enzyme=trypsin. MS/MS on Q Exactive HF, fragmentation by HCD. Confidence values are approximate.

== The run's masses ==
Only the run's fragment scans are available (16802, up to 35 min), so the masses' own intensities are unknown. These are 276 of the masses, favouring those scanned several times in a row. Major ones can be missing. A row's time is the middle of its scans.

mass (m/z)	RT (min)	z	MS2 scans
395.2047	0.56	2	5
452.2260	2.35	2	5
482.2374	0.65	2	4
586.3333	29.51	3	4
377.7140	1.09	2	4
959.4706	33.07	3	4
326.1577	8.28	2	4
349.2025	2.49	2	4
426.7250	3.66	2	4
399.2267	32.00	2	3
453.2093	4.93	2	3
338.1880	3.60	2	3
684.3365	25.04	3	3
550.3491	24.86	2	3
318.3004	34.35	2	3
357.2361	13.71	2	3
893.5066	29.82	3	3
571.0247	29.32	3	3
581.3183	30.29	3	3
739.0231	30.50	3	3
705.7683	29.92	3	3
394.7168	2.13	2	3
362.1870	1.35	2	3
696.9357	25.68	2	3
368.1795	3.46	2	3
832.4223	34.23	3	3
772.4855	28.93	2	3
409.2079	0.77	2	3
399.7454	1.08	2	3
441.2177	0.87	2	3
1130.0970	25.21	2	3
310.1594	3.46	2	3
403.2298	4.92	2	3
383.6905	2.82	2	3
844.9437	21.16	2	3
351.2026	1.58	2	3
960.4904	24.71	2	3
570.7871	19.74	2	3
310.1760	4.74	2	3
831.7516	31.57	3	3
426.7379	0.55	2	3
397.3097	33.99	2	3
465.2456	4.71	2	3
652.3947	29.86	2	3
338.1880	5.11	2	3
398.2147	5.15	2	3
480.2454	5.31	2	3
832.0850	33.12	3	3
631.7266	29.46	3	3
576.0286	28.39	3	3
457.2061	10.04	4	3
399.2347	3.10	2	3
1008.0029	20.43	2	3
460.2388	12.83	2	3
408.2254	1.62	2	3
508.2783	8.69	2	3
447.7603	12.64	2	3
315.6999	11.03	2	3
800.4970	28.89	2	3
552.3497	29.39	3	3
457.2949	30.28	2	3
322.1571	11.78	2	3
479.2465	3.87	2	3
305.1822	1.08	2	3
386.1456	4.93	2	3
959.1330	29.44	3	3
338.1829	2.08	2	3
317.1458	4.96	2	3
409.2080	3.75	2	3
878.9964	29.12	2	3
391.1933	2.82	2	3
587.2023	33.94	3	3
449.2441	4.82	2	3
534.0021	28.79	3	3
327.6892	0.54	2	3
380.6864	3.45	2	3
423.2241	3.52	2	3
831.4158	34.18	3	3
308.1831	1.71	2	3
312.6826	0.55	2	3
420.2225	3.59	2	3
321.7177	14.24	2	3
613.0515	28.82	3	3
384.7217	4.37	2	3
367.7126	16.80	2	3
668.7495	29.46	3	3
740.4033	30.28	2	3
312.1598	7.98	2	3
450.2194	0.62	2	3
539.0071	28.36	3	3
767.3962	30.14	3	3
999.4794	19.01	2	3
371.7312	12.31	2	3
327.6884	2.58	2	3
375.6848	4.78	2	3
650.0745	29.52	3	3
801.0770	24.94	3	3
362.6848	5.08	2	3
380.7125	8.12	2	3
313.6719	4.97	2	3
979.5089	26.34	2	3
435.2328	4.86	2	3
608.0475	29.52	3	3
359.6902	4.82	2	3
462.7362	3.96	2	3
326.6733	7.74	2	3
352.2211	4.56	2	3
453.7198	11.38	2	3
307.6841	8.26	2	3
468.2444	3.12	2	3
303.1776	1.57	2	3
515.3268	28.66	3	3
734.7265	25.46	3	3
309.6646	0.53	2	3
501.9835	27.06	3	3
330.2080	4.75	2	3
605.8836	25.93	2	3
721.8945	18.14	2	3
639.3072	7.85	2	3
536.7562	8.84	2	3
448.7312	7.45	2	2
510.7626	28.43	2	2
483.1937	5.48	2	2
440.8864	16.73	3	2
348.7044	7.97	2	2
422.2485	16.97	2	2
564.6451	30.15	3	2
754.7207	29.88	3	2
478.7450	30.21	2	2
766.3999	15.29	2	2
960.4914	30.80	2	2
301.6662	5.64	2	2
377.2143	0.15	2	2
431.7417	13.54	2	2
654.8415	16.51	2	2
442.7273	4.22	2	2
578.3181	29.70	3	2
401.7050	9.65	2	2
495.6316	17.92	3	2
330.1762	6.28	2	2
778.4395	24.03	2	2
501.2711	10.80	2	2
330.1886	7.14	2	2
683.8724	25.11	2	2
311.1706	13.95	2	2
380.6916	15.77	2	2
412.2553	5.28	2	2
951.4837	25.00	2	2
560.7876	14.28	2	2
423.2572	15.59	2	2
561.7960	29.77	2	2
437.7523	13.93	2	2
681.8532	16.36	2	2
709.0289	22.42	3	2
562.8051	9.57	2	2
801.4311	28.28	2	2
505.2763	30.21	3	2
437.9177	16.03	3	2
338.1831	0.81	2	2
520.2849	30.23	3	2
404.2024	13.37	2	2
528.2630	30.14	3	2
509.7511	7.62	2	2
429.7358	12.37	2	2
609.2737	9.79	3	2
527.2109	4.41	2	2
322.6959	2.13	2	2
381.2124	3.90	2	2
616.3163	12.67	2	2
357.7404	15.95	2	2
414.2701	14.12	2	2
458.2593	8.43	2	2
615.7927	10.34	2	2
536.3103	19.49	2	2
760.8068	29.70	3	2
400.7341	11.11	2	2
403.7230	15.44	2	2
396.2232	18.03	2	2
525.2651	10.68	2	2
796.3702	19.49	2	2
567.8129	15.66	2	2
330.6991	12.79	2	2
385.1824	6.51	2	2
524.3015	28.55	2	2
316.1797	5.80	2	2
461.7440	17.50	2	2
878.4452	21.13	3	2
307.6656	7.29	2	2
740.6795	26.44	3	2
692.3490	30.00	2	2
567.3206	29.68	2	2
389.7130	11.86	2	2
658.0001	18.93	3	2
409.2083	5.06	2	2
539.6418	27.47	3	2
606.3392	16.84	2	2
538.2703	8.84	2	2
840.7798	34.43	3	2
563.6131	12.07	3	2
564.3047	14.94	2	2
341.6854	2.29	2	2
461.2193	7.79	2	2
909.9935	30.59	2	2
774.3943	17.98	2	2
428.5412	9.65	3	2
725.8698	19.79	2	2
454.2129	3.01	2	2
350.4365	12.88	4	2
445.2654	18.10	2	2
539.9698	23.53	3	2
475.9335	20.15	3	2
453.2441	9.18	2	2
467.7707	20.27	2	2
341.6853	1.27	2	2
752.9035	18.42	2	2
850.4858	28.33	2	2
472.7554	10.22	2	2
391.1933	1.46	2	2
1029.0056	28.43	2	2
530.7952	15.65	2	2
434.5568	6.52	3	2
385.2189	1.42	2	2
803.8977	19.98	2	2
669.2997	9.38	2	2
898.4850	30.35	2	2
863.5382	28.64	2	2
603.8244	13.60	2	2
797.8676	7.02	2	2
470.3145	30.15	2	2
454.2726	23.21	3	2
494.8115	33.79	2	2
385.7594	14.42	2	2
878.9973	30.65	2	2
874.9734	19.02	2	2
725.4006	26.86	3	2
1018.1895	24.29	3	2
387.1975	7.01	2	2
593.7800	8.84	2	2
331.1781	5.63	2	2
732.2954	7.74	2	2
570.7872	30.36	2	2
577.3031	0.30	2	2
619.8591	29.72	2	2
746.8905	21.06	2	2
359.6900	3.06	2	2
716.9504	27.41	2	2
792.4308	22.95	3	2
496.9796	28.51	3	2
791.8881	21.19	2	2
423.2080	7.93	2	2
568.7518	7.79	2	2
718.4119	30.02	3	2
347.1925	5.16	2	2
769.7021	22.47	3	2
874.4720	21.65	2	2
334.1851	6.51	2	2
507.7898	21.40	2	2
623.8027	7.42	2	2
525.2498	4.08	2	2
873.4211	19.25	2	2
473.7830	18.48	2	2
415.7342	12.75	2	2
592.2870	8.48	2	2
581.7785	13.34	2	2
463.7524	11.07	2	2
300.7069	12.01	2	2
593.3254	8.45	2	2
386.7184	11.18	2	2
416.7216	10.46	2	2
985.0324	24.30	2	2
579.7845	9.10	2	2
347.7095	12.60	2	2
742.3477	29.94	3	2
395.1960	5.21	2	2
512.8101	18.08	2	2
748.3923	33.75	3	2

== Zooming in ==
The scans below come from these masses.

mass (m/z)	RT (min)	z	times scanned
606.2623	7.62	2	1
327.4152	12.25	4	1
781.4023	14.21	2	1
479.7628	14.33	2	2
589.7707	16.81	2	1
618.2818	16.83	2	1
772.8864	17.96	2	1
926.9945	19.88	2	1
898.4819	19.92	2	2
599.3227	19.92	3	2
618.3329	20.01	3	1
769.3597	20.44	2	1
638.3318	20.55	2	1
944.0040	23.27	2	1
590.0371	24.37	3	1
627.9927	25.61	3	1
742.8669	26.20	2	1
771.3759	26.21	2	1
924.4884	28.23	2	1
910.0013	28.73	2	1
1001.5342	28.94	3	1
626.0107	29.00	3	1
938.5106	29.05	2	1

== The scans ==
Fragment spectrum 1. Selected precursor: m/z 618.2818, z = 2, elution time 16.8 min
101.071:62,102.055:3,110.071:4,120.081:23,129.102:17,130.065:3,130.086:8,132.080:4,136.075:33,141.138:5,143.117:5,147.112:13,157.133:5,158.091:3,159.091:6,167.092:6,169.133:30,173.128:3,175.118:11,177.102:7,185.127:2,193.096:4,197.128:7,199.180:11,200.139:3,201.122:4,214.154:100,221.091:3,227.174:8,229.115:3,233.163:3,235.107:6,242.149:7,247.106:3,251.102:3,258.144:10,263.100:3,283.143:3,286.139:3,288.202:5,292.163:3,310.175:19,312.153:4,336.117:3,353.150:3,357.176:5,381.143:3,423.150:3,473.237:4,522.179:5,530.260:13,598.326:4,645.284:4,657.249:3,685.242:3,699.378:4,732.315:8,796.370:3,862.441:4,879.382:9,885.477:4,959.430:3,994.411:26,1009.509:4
Assignments:
147.112 y1 +K
310.175 y2 +Y
473.237 y3 +Y
530.260 y4 +G
645.284 y5 +D
732.315 y6 +S
879.382 y7 +F
994.411 y8 +D
242.149 b2 +[+57.0215]-AI
357.176 b3 +D
129.102 y1-H2O
130.086 y1-NH3
292.163 y2-H2O
101.071 a1
214.154 a2
193.096 internal GY-CO
201.122 internal ID-CO
221.091 internal GY
229.115 internal ID
235.107 internal FS
263.100 internal DF
336.117 internal DGY
423.150 internal SDGY
120.081 F immonium
136.075 Y immonium
First choice: [+57.0215]-AIDFSDGYYK - 70%

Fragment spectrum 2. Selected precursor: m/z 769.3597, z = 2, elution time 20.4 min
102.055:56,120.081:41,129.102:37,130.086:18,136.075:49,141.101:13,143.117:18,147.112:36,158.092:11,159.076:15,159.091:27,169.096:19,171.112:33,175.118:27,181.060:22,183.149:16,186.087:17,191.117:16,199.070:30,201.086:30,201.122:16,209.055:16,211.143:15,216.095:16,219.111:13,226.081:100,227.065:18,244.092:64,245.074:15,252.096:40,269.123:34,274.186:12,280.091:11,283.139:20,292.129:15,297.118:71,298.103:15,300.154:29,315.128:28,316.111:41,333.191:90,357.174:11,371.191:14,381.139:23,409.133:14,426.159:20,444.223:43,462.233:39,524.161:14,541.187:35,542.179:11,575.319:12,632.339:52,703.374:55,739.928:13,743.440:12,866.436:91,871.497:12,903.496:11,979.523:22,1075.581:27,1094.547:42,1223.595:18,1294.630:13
Assignments:
147.112 y1 +K
333.191 y2 +W
462.233 y3 +E
575.319 y4 +I
632.339 y5 +G
703.374 y6 +A
866.436 y7 +Y
979.523 y8 +I
1094.547 y9 +D
1223.595 y10 +E
1294.630 y11 +A
244.092 b2 +EN
315.128 b3 +A
129.102 y1-H2O
130.086 y1-NH3
444.223 y3-H2O
226.081 b2-H2O
227.065 b2-NH3
297.118 b3-H2O
298.103 b3-NH3
426.159 b4-H2O
541.187 b5-H2O
102.055 a1
216.095 a2
143.117 internal GI-CO
158.092 internal NA-CO
171.112 internal GI
186.087 internal NA
201.086 internal AE
245.074 internal ED
292.129 internal YAG
300.154 internal GIE
316.111 internal AED
371.191 internal AGIE
136.075 Y immonium
159.091 W immonium
First choice: ENAEDIYAGIEWK - 99%

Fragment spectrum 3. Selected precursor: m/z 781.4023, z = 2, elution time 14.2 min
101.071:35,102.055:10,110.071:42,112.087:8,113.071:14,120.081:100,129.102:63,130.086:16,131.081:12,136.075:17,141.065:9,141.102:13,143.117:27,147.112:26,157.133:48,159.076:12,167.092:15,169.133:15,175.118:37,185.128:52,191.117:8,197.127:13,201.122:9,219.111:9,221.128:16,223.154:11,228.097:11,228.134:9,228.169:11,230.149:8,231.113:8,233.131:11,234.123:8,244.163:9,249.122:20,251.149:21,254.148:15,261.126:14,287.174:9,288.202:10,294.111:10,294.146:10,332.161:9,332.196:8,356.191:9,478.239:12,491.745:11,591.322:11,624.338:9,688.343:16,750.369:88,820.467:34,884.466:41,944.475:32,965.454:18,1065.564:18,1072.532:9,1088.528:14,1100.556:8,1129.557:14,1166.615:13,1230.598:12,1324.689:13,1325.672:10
Assignments:
147.112 y1 +K
294.146 y2 +M[+15.9949]
688.343 y6
884.466 y8 +PV
1072.532 y10 +ST
1129.557 y11 +G
1230.598 y12 +T
185.128 b2 +IA
332.196 b3 +F
129.102 y1-H2O
130.086 y1-NH3
230.149 y2-CH4SO
820.467 y8-CH4SO
1065.564 y11-CH4SO
1166.615 y12-CH4SO
157.133 a2
254.148 internal PVG
478.239 internal PVGSH
591.322 internal PVGSHI
110.071 H immonium
120.081 F immonium
First choice: IAFTGSTPVGSHIM[+15.9949]K - 99%

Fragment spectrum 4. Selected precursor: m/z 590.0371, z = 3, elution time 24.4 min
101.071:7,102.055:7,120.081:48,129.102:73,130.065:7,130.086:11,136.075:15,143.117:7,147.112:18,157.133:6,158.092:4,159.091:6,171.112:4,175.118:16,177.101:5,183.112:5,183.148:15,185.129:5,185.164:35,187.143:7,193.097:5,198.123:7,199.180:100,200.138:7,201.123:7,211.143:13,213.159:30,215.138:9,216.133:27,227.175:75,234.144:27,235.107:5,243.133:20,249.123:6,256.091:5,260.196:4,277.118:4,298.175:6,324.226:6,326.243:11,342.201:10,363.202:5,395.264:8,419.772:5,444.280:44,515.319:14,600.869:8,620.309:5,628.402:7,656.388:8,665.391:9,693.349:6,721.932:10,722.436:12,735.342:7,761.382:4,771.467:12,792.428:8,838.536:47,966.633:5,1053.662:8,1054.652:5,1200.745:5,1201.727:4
Assignments:
147.112 y1 +K
234.144 y2 +S
444.280 y4 +PL
515.319 y5 +A
628.402 y6 +L
838.536 y8 +PL
419.772 y8²⁺
966.633 y9 +K
1053.662 y10 +S
600.869 y11²⁺ +F
665.391 y12²⁺ +E
721.932 y13²⁺ +L
771.467 y14²⁺ +V
227.175 b2 +LL
326.243 b3 +V
129.102 y1-H2O
130.086 y1-NH3
216.133 y2-H2O
656.388 y12-H2O²⁺
199.180 a2
157.133 internal LA-CO
183.112 internal LS-H2O
183.148 internal PL-CO
185.129 internal LA
185.164 internal LV-CO
201.123 internal LS
211.143 internal PL
213.159 internal LV
215.138 internal LE-CO
235.107 internal FS
243.133 internal LE
249.123 internal EF-CO
277.118 internal EF
298.175 internal PLS
324.226 internal PLL
342.201 internal VLE
363.202 internal FSK
395.264 internal PLLA
102.055 E immonium
120.081 F immonium
722.436 y13²⁺ M+1
First choice: LLVLEFSKPLLAPLSK - 99%

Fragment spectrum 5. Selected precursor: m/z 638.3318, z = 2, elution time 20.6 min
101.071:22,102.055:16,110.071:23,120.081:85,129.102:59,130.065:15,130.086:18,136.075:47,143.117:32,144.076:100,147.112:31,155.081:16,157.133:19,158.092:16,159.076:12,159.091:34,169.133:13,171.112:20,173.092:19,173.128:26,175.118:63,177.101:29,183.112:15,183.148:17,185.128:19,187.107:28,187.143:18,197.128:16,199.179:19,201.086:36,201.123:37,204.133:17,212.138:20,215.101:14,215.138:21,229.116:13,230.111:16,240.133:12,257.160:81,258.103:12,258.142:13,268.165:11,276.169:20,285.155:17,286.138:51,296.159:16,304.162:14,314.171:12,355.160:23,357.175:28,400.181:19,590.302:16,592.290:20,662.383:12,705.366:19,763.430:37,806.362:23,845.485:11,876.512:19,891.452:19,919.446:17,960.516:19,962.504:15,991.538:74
Assignments:
147.112 y1 +K
204.133 y2 +G
592.290 y6
891.452 y8 +WL
201.086 b2 +EA
314.171 b3 +L
129.102 y1-H2O
130.086 y1-NH3
187.107 y2-NH3
296.159 b3-H2O
102.055 a1
173.092 a2
159.091 W immonium
First choice: EALAWLADTTGK - 99%

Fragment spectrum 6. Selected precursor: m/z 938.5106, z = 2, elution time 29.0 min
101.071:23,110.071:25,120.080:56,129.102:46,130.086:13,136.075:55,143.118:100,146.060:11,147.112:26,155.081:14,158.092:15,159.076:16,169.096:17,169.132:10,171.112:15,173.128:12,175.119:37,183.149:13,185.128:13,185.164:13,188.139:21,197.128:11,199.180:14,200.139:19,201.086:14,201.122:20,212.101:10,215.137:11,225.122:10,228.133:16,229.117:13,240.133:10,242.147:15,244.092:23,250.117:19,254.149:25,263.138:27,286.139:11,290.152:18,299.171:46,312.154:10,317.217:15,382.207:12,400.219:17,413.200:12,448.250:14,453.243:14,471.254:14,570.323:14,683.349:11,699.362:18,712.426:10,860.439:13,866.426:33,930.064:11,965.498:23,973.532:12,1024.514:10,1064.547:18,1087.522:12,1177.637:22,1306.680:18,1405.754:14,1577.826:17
Assignments:
175.119 y1 +R
448.250 y4 +SSV
866.426 y8
965.498 y9 +V
1064.547 y10 +V
1177.637 y11 +L
1306.680 y12 +E
1405.754 y13 +V
1577.826 y15 +TA
171.112 b1 +[+57.0215]-L
299.171 b2 +Q
400.219 b3 +T
471.254 b4 +A
570.323 b5 +V
699.362 b6 +E
158.092 y1-NH3
382.207 b3-H2O
453.243 b4-H2O
143.118 a1
101.071 Q immonium
120.080 F immonium
First choice: [+57.0215]-LQTAVELVVGFVDSSVR - 90%

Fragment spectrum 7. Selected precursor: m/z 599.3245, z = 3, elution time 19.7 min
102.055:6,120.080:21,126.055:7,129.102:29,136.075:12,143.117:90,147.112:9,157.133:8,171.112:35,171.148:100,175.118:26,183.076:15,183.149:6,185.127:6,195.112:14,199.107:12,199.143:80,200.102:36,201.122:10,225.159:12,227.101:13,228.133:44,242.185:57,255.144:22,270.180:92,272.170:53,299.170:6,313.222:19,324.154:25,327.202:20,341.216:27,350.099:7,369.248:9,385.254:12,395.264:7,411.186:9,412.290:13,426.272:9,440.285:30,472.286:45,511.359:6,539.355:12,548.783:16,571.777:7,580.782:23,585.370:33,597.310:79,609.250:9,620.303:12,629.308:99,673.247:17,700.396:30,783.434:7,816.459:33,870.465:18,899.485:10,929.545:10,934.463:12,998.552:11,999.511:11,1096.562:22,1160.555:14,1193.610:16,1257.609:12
Assignments:
175.118 y1 +R
272.170 y2 +P
385.254 y3 +I
472.286 y4 +S
585.370 y5 +L
700.396 y6 +D
934.463 y8 +SM[+15.9949]
1160.555 y10 +PE
580.782 y10²⁺
1257.609 y11 +P
629.308 y11²⁺
199.143 b2 +VV
270.180 b3 +A
369.248 b4 +V
426.272 b5 +G
539.355 b6 +L
1096.562 b11
255.144 y2-NH3
228.133 y4-NH3²⁺
783.434 y7-CH4SO
870.465 y8-CH4SO
999.511 y9-CH4SO
548.783 y10-CH4SO²⁺
571.777 y10-H2O²⁺
1193.610 y11-CH4SO
597.310 y11-CH4SO²⁺
620.303 y11-H2O²⁺
171.148 a2
242.185 a3
511.359 a6
143.117 internal VA-CO
171.112 internal VA
195.112 internal PP
199.107 internal PE-CO
201.122 internal LS
227.101 internal PE
324.154 internal PPE
327.202 internal VAVG
341.216 internal AVGL
350.099 internal SM[+15.9949]D
411.186 internal PPES
673.247 internal PPESM[+15.9949]D
102.055 E immonium
First choice: VVAVGLPPESM[+15.9949]DLSIPR - 99%

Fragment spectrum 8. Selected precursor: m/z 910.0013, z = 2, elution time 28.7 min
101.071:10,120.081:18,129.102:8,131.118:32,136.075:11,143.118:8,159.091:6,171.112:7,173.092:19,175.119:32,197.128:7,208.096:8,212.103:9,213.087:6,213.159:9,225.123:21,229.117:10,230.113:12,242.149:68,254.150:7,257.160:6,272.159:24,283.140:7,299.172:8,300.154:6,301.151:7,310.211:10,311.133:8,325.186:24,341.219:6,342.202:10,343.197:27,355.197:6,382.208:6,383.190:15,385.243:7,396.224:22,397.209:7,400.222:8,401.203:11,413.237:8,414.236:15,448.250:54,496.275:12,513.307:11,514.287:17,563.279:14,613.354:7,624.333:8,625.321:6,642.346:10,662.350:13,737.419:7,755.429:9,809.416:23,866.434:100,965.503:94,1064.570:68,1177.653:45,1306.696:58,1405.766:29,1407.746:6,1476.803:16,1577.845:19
Relative to scan 6, the neutral mass is about 57.02 Da lighter. Shared peaks include scan 6's y4, y8, y9, y10, y11, y12, y13 and y15. Moved by the same mass: scan 6's b2 to 242.149, b3 to 343.197, b4 to 414.236, b5 to 513.307, b6 to 642.346.
Assignments:
175.119 y1 +R
448.250 y4 +SSV
563.279 y5 +D
662.350 y6 +V
809.416 y7 +F
866.434 y8 +G
965.503 y9 +V
1064.570 y10 +V
1177.653 y11 +L
1306.696 y12 +E
1405.766 y13 +V
1476.803 y14 +A
1577.845 y15 +T
242.149 b2 +LQ
343.197 b3 +T
414.236 b4 +A
513.307 b5 +V
642.346 b6 +E
755.429 b7 +L
257.160 y2-NH3
225.123 b2-NH3
325.186 b3-H2O
396.224 b4-H2O
397.209 b4-NH3
496.275 b5-NH3
624.333 b6-H2O
625.321 b6-NH3
737.419 b7-H2O
143.118 internal AV-CO
171.112 internal AV
173.092 internal TA
212.103 internal QT-H2O
213.159 internal LV
229.117 internal VE
230.113 internal QT
254.150 internal TAV-H2O
272.159 internal TAV
283.140 internal QTA-H2O
300.154 internal AVE
301.151 internal QTA
342.202 internal VEL
401.203 internal TAVE
413.237 internal AVEL
101.071 Q immonium
120.081 F immonium
First choice: LQTAVELVVGFVDSSVR - 99%

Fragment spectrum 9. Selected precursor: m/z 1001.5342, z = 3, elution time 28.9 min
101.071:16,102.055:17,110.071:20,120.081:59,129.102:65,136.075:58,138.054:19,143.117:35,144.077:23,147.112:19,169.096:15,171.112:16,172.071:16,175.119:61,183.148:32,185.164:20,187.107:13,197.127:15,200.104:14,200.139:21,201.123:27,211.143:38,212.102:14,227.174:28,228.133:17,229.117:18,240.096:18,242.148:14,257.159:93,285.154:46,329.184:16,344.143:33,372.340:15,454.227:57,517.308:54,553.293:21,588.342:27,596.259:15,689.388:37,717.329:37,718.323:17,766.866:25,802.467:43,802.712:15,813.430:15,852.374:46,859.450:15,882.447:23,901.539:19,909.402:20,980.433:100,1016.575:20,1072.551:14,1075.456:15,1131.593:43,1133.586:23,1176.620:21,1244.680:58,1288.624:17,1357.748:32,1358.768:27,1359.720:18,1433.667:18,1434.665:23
Assignments:
175.119 y1 +R
517.308 y5
588.342 y6 +A
689.388 y7 +T
802.467 y8 +I
901.539 y9 +V
1016.575 y10 +D
1131.593 y11 +D
1244.680 y12 +I
1357.748 y13 +I
852.374 b9
909.402 b10 +G
980.433 b11 +A
1433.667 b16
717.329 b16²⁺
766.866 b17²⁺ +V
228.133 internal VGA
242.148 internal LAG
344.143 internal IDD
454.227 internal PLAGD
553.293 internal PLAGDV
102.055 E immonium
110.071 H immonium
1434.665 b16 M+1
First choice: DHGEGGSLVGAPLAGDVLIIDDVITAGTAIR - 99%

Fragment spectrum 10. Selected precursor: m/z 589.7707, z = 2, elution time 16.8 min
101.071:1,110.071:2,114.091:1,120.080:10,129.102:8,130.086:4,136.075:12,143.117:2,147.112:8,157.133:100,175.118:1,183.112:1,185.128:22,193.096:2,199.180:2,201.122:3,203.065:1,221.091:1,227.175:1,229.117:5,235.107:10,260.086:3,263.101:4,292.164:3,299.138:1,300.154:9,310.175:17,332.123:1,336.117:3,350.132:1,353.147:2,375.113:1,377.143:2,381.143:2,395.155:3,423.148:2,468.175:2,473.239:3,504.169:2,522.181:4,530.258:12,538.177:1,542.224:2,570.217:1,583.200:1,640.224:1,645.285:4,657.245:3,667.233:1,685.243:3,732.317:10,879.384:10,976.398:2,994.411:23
Assignments:
147.112 y1 +K
310.175 y2 +Y
473.239 y3 +Y
530.258 y4 +G
645.285 y5 +D
732.317 y6 +S
879.384 y7 +F
994.411 y8 +D
185.128 b2 +AI
300.154 b3 +D
129.102 y1-H2O
130.086 y1-NH3
292.164 y2-H2O
976.398 y8-H2O
157.133 a2
193.096 internal GY-CO
201.122 internal ID-CO
203.065 internal SD
221.091 internal GY
229.117 internal ID
235.107 internal FS
260.086 internal SDG
263.101 internal DF
332.123 internal DFS-H2O
336.117 internal DGY
350.132 internal DFS
423.148 internal SDGY
120.080 F immonium
136.075 Y immonium
First choice: AIDFSDGYYK - 99%

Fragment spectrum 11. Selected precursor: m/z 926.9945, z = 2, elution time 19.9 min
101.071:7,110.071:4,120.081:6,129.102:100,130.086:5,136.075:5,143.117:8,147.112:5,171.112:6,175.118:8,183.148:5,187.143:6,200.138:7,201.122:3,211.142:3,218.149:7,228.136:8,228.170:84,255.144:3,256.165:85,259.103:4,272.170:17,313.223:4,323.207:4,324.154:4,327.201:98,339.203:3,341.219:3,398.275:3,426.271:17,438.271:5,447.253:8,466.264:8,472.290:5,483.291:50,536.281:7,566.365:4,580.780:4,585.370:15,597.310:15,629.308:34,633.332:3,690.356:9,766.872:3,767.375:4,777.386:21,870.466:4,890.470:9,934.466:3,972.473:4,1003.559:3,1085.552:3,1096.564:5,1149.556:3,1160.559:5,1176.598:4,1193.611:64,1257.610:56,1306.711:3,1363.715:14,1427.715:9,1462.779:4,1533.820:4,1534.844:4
Against scan 7, this peptide measures about 57.02 Da heavier. Shared peaks include that scan's y2, y4, y5, y8, y10, y10²⁺, y11 and y11²⁺. Moved by the same mass: scan 7's b2 to 256.165, b3 to 327.201, b4 to 426.271, b5 to 483.291.
Assignments:
175.118 y1 +R
272.170 y2 +P
472.290 y4 +SI
585.370 y5 +L
934.466 y8 +SM[+15.9949]D
1160.559 y10 +PE
580.780 y10²⁺
1257.610 y11 +P
629.308 y11²⁺
1427.715 y13 +GL
256.165 b2 +[+57.0215]-VV
327.201 b3 +A
426.271 b4 +V
483.291 b5 +G
255.144 y2-NH3
870.466 y8-CH4SO
1096.564 y10-CH4SO
1193.611 y11-CH4SO
597.310 y11-CH4SO²⁺
1363.715 y13-CH4SO
1462.779 y14-CH4SO
1533.820 y15-CH4SO
129.102 a1
228.170 a2
398.275 a4
143.117 internal VA-CO
171.112 internal VA
183.148 internal LP-CO
201.122 internal LS
211.142 internal LP
324.154 internal PPE
341.219 internal AVGL
First choice: [+57.0215]-VVAVGLPPESM[+15.9949]DLSIPR - 75%

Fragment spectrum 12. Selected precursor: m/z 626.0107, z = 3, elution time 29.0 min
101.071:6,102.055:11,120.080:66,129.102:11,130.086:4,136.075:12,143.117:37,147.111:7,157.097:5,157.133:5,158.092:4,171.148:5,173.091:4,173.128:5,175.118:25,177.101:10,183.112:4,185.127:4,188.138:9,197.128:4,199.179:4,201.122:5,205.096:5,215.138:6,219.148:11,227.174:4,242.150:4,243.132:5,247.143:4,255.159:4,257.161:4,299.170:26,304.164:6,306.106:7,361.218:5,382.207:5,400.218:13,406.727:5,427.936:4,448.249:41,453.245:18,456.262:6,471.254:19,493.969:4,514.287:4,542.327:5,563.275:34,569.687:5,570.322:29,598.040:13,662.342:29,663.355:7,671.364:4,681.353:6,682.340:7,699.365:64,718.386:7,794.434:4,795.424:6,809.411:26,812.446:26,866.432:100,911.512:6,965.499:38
The same neutral mass as scan 6, in a different charge state and at about the same time. Shared peaks include that scan's b3, b4, b5, b6, y1, y4, y8 and y9.
Assignments:
175.118 y1 +R
361.218 y3 +SV
448.249 y4 +S
563.275 y5 +D
662.342 y6 +V
809.411 y7 +F
866.432 y8 +G
965.499 y9 +V
299.170 b2 +[+57.0215]-LQ
400.218 b3 +T
471.254 b4 +A
570.322 b5 +V
699.365 b6 +E
812.446 b7 +L
911.512 b8 +V
158.092 y1-NH3
257.161 y2-NH3
382.207 b3-H2O
453.245 b4-H2O
681.353 b6-H2O
682.340 b6-NH3
794.434 b7-H2O
795.424 b7-NH3
143.117 a1
542.327 a5
671.364 a6
129.102 internal VG-CO
157.097 internal VG
173.091 internal TA
177.101 internal GF-CO
205.096 internal GF
215.138 internal EL-CO
219.148 internal FV-CO
243.132 internal EL
247.143 internal FV
304.164 internal VGF
101.071 Q immonium
102.055 E immonium
120.080 F immonium
First choice: [+57.0215]-LQTAVELVVGFVDSSVR - 65%

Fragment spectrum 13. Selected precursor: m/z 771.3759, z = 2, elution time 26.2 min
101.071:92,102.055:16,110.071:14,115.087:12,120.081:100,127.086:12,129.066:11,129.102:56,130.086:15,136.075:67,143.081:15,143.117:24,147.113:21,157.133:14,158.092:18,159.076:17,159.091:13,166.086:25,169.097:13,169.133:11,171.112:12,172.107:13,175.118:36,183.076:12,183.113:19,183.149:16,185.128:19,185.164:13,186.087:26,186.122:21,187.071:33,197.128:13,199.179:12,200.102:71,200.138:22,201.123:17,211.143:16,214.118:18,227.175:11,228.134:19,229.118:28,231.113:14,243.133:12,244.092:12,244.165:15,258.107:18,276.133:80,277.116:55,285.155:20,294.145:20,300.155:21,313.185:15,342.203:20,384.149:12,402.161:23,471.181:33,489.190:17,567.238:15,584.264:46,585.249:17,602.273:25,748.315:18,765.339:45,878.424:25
Assignments:
166.086 y1 +F
294.145 y2 +Q
129.066 b1 +[+57.0215]-A
186.087 b2 +G
402.161 b4 +SE
489.190 b5 +S
602.273 b6 +L
765.339 b7 +Y
878.424 b8 +L
276.133 y2-H2O
277.116 y2-NH3
384.149 b4-H2O
471.181 b5-H2O
584.264 b6-H2O
101.071 a1
158.092 a2
115.087 internal AA-CO
143.081 internal AA
159.076 internal DA-CO
172.107 internal AQ-CO
183.113 internal SL-H2O
187.071 internal DA
199.179 internal LL-CO
200.102 internal AQ
201.123 internal SL
227.175 internal LL
229.118 internal LD
258.107 internal DAA
300.155 internal LDA
342.203 internal LLD
102.055 E immonium
120.081 F immonium
136.075 Y immonium
First choice: [+57.0215]-AGSESLYLLDAAQF - 90%

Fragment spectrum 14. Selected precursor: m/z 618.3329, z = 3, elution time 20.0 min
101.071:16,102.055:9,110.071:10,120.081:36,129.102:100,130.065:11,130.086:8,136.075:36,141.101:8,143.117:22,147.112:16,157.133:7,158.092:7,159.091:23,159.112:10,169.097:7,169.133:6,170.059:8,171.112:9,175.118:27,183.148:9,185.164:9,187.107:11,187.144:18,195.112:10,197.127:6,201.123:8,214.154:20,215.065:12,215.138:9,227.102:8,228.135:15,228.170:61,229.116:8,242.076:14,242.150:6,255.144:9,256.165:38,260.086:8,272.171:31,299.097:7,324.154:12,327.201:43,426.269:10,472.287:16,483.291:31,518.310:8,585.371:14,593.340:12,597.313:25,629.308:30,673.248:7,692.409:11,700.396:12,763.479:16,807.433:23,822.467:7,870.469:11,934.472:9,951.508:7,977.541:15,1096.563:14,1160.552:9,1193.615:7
Compared with scan 7, the neutral mass is about 57.03 Da heavier. Shared peaks include that scan's y1, y2, y4, y5, y6, y8, y10 and y11²⁺. Shifted by that mass: scan 7's b2 to 256.165, b3 to 327.201, b4 to 426.269, b5 to 483.291.
Assignments:
175.118 y1 +R
272.171 y2 +P
472.287 y4 +SI
585.371 y5 +L
700.396 y6 +D
934.472 y8 +SM[+15.9949]
1160.552 y10 +PE
629.308 y11²⁺ +P
256.165 b2 +[+57.0215]-VV
327.201 b3 +A
426.269 b4 +V
483.291 b5 +G
158.092 y1-NH3
255.144 y2-NH3
228.135 y4-NH3²⁺
870.469 y8-CH4SO
1096.563 y10-CH4SO
1193.615 y11-CH4SO
597.313 y11-CH4SO²⁺
129.102 a1
228.170 a2
143.117 internal VA-CO
171.112 internal VA
195.112 internal PP
201.123 internal LS
227.102 internal PE
229.116 internal DL
324.154 internal PPE
673.248 internal PPESM[+15.9949]D
102.055 E immonium
First choice: [+57.0215]-VVAVGLPPESM[+15.9949]DLSIPR - 70%

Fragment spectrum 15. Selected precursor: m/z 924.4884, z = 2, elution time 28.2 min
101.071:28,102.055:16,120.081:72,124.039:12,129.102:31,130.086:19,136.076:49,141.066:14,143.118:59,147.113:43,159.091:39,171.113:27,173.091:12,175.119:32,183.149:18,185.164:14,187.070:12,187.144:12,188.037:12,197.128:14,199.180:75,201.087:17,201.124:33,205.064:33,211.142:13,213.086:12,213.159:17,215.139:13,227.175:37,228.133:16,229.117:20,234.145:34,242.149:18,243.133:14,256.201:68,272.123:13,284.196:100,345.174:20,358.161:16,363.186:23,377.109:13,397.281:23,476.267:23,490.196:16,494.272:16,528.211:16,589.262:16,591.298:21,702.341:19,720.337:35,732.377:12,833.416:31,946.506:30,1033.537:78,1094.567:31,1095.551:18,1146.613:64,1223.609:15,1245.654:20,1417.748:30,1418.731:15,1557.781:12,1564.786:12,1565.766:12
Assignments:
147.113 y1 +K
234.145 y2 +S
363.186 y3 +E
476.267 y4 +I
591.298 y5 +D
720.337 y6 +E
833.416 y7 +I
946.506 y8 +L
1033.537 y9 +S
1146.613 y10 +L
1417.748 y13 +GDV
1564.786 y14 +M[+15.9949]
227.175 b2 +IL
284.196 b3 +G
702.341 b7
129.102 y1-H2O
130.086 y1-NH3
345.174 y3-H2O
199.180 a2
256.201 a3
143.118 internal LG-CO
171.113 internal LG
185.164 internal VL-CO
201.124 internal LS
205.064 internal GM[+15.9949]
213.159 internal VL
215.139 internal IE-CO
229.117 internal DI
243.133 internal IE
272.123 internal GDV
358.161 internal IED
377.109 internal GM[+15.9949]GD
102.055 E immonium
First choice: ILGM[+15.9949]GDVLSLIEDIESK - 99%

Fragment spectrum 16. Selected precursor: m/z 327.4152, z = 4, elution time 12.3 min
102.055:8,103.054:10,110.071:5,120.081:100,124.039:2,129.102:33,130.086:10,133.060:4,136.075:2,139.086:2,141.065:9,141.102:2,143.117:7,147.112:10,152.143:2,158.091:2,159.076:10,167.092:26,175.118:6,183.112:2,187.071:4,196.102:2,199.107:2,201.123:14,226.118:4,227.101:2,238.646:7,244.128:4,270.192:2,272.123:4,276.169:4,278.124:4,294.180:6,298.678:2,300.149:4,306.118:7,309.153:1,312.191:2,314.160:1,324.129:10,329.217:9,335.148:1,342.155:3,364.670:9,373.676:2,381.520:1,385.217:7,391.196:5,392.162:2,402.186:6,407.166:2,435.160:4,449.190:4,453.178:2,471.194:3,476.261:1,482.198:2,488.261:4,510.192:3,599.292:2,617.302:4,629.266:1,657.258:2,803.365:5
Assignments: nothing assigned
First choice: no confident match

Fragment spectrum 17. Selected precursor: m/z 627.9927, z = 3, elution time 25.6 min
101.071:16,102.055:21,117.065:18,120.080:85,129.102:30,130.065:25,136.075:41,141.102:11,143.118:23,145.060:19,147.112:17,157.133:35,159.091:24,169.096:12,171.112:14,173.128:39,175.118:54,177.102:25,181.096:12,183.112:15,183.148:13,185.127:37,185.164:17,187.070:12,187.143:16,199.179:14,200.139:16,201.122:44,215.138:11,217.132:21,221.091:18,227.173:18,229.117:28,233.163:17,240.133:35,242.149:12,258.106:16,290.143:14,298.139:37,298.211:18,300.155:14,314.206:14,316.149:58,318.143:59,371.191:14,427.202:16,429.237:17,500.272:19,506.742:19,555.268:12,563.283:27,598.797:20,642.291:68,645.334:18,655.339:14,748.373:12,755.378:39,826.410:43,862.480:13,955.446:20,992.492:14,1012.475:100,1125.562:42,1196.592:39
Assignments:
175.118 y1 +R
290.143 y2 +D
955.446 y8
1012.475 y9 +G
506.742 y9²⁺
1125.562 y10 +L
563.283 y10²⁺
1196.592 y11 +A
598.797 y11²⁺
655.339 y12²⁺ +L
145.060 b2 +GS
240.133 b3-H2O
555.268 b6-H2O
117.065 a2
242.149 internal ALG
298.139 internal SID-H2O
298.211 internal LLA
314.206 internal SLL
316.149 internal SID
First choice: GSIDSLLALGD[+57.0215]AIPPDDR - 20%; alternatively GSIDSLLALGDAIPPD[+57.0215]DR - 15%
Too few site-determining ions to place the modification firmly.

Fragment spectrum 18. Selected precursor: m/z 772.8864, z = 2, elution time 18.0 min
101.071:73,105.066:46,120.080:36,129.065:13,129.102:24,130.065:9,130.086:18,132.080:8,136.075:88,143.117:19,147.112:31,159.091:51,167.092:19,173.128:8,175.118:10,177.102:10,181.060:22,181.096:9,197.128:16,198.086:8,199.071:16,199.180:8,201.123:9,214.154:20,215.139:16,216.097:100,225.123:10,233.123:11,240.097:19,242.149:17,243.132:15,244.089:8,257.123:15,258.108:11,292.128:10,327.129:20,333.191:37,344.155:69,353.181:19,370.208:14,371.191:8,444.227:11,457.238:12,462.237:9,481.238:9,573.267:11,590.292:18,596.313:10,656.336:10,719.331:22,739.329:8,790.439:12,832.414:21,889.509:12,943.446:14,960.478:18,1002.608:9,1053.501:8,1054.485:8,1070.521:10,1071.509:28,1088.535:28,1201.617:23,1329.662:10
Assignments:
147.112 y1 +K
333.191 y2 +W
462.237 y3 +E
590.292 y4 +Q
719.331 y5 +E
832.414 y6 +L
960.478 y7 +Q
1088.535 y8 +Q
1201.617 y9 +I
1329.662 y10 +Q
216.097 b2 +SQ
344.155 b3 +Q
457.238 b4 +I
129.102 y1-H2O
130.086 y1-NH3
444.227 y3-H2O
573.267 y4-NH3
943.446 y7-NH3
1070.521 y8-H2O
1071.509 y8-NH3
656.336 y10-H2O²⁺
198.086 b2-H2O
199.071 b2-NH3
327.129 b3-NH3
214.154 internal QI-CO
215.139 internal LE-CO
225.123 internal LE-H2O
240.097 internal EQ-H2O
242.149 internal QI
243.132 internal LE
257.123 internal QQ
258.108 internal EQ
353.181 internal QLE-H2O
370.208 internal QQI
371.191 internal QLE
101.071 Q immonium
159.091 W immonium
First choice: SQQIQQLEQEWK - 99%

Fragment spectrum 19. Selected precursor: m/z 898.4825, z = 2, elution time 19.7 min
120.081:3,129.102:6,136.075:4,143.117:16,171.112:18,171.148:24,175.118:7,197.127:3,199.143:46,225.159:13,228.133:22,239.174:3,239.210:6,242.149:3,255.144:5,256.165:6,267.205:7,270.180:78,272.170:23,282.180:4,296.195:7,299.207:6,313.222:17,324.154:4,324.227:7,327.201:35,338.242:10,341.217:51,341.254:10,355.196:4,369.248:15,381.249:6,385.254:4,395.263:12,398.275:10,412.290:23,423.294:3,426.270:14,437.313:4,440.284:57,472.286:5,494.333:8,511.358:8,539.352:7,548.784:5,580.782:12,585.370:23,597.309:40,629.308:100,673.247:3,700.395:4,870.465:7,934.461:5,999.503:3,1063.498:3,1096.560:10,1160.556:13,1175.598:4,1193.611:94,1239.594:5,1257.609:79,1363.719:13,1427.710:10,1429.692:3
Same neutral mass as scan 7, in a different charge state and at about the same time. Recurring here: scan 7's y4, y5, y6, y8, y10, y10²⁺, y11 and y11²⁺.
Assignments:
175.118 y1 +R
272.170 y2 +P
385.254 y3 +I
472.286 y4 +S
585.370 y5 +L
700.395 y6 +D
934.461 y8 +SM[+15.9949]
1063.498 y9 +E
1160.556 y10 +P
580.782 y10²⁺
1257.609 y11 +P
629.308 y11²⁺
1427.710 y13 +GL
199.143 b2 +VV
270.180 b3 +A
369.248 b4 +V
426.270 b5 +G
539.352 b6 +L
1096.560 b11
255.144 y2-NH3
870.465 y8-CH4SO
999.503 y9-CH4SO
548.784 y10-CH4SO²⁺
1193.611 y11-CH4SO
1239.594 y11-H2O
597.309 y11-CH4SO²⁺
1363.719 y13-CH4SO
171.148 a2
341.254 a4
398.275 a5
511.358 a6
143.117 internal VA-CO
171.112 internal VA
228.133 internal AVG
324.154 internal PPE
327.201 internal VAVG
341.217 internal AVGL
673.247 internal PPESM[+15.9949]D
First choice: VVAVGLPPESM[+15.9949]DLSIPR - 99%

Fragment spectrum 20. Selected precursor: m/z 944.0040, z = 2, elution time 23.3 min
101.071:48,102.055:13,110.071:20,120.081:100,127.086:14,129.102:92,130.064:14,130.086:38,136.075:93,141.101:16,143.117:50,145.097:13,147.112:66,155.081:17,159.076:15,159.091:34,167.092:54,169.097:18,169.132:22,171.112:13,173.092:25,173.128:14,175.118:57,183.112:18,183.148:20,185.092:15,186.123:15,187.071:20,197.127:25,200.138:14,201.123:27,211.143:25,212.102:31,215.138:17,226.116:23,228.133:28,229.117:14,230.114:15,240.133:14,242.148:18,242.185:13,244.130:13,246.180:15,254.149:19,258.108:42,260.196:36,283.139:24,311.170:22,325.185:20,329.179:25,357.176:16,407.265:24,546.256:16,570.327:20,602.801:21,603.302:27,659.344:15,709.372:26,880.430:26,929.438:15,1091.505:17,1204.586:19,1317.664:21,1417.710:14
Assignments:
147.112 y1 +K
260.196 y2 +I
407.265 y3 +F
570.327 y4 +Y
709.372 y11²⁺
187.071 b2 +AD
258.108 b3 +A
357.176 b4 +V
1091.505 b10
546.256 b10²⁺
1204.586 b11 +I
602.801 b11²⁺
1317.664 b12 +L
659.344 b12²⁺
129.102 y1-H2O
130.086 y1-NH3
242.185 y2-H2O
159.076 a2
230.114 a3
329.179 a4
325.185 internal PNI
110.071 H immonium
120.081 F immonium
136.075 Y immonium
603.302 b11²⁺ M+1
First choice: ADAVLH[+57.0215]DTPNILYFIK - 65%

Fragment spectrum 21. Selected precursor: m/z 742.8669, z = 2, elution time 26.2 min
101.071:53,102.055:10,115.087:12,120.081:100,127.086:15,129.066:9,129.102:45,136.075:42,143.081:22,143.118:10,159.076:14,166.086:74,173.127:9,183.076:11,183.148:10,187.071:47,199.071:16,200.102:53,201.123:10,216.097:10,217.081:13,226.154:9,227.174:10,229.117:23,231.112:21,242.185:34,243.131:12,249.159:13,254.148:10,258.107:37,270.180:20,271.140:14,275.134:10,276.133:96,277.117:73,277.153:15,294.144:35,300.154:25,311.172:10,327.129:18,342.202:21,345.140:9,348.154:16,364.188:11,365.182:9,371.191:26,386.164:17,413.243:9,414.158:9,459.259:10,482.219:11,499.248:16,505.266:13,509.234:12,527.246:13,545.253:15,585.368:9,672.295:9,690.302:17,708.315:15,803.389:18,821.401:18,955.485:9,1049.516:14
Against scan 13, this peptide measures about 57.02 Da lighter. Shared peaks include that scan's y1 and y2. Shifted by that mass: that scan's b2 to 129.066, b4 to 345.140, b6 to 545.253, b7 to 708.315, b8 to 821.401.
Assignments:
166.086 y1 +F
294.144 y2 +Q
365.182 y3 +A
129.066 b2 +AG
216.097 b3 +S
345.140 b4 +E
545.253 b6 +SL
708.315 b7 +Y
821.401 b8 +L
1049.516 b10 +LD
276.133 y2-H2O
277.117 y2-NH3
348.154 y3-NH3
327.129 b4-H2O
414.158 b5-H2O
527.246 b6-H2O
690.302 b7-H2O
803.389 b8-H2O
101.071 a2
115.087 internal AA-CO
143.081 internal AA
159.076 internal DA-CO
173.127 internal SL-CO
187.071 internal DA
199.071 internal SE-H2O
200.102 internal AQ
201.123 internal SL
217.081 internal SE
227.174 internal LL
229.117 internal LD
249.159 internal LY-CO
258.107 internal DAA
271.140 internal AAQ
277.153 internal LY
300.154 internal LDA
342.202 internal LLD
364.188 internal SLY
371.191 internal LDAA
386.164 internal DAAQ
505.266 internal YLLD
102.055 E immonium
120.081 F immonium
136.075 Y immonium
First choice: AGSESLYLLDAAQF - 99%

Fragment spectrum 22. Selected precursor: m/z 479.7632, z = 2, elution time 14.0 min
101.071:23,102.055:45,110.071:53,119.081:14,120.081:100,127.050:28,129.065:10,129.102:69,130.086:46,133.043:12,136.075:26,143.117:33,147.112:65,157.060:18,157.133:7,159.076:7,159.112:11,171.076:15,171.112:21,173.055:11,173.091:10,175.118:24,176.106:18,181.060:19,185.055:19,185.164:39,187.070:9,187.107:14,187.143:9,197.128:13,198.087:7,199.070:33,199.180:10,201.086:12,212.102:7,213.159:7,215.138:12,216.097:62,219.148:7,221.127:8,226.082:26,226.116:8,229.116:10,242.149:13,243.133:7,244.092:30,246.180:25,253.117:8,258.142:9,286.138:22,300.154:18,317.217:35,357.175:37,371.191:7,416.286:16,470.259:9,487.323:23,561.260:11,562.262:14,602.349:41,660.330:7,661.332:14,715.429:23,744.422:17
Assignments:
147.112 y1 +K
246.180 y2 +V
317.217 y3 +A
416.286 y4 +V
487.323 y5 +A
602.349 y6 +D
715.429 y7 +L
244.092 b2 +NE
357.175 b3 +L
129.102 y1-H2O
130.086 y1-NH3
226.082 b2-H2O
216.097 a2
242.149 internal AVA
286.138 internal DAV
300.154 internal LDA
102.055 E immonium
First choice: NELDAVAVK - 99%

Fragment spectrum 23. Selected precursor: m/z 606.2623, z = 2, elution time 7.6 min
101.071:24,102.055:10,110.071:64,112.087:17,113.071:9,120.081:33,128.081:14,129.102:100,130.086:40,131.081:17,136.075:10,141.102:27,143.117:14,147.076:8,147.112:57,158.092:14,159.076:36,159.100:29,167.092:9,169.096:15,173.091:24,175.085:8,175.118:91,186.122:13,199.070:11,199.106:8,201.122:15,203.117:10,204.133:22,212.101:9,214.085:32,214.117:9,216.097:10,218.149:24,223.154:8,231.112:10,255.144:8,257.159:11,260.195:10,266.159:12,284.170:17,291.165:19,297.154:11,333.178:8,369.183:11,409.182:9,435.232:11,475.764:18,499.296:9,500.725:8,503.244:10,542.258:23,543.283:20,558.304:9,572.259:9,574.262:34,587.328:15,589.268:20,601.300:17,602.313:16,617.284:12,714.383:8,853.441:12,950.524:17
Assignments:
147.112 y1 +K
204.133 y2 +G
291.165 y3 +S
129.102 y1-H2O
130.086 y1-NH3
186.122 y2-H2O
503.244 y5-CH4SO
602.313 y6-CH4SO
231.112 b2-CH4SO
574.262 parent-CH4SO²⁺
102.055 E immonium
110.071 H immonium
120.081 F immonium
First choice: FM[+15.9949]NHVM[+15.9949]ESGK - 90%

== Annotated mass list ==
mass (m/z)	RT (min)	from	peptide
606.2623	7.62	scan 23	FM[+15.9949]NHVM[+15.9949]ESGK
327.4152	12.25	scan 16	not assigned
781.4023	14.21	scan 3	IAFTGSTPVGSHIM[+15.9949]K
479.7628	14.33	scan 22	NELDAVAVK
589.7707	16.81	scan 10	AIDFSDGYYK
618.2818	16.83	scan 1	[+57.0215]-AIDFSDGYYK (uncertain)
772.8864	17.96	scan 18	SQQIQQLEQEWK
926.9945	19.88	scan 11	[+57.0215]-VVAVGLPPESM[+15.9949]DLSIPR (uncertain)
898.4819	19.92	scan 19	VVAVGLPPESM[+15.9949]DLSIPR
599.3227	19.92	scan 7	VVAVGLPPESM[+15.9949]DLSIPR
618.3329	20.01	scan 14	[+57.0215]-VVAVGLPPESM[+15.9949]DLSIPR (uncertain)
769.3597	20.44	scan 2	ENAEDIYAGIEWK
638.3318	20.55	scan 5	EALAWLADTTGK
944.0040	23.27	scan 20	ADAVLH[+57.0215]DTPNILYFIK (uncertain)
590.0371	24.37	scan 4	LLVLEFSKPLLAPLSK
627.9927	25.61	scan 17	GSIDSLLALGD[+57.0215]AIPPDDR (only a guess)
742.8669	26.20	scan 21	AGSESLYLLDAAQF
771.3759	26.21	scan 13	[+57.0215]-AGSESLYLLDAAQF
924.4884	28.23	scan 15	ILGM[+15.9949]GDVLSLIEDIESK
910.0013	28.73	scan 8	LQTAVELVVGFVDSSVR
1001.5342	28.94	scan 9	DHGEGGSLVGAPLAGDVLIIDDVITAGTAIR
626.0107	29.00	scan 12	[+57.0215]-LQTAVELVVGFVDSSVR (uncertain)
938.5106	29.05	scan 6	[+57.0215]-LQTAVELVVGFVDSSVR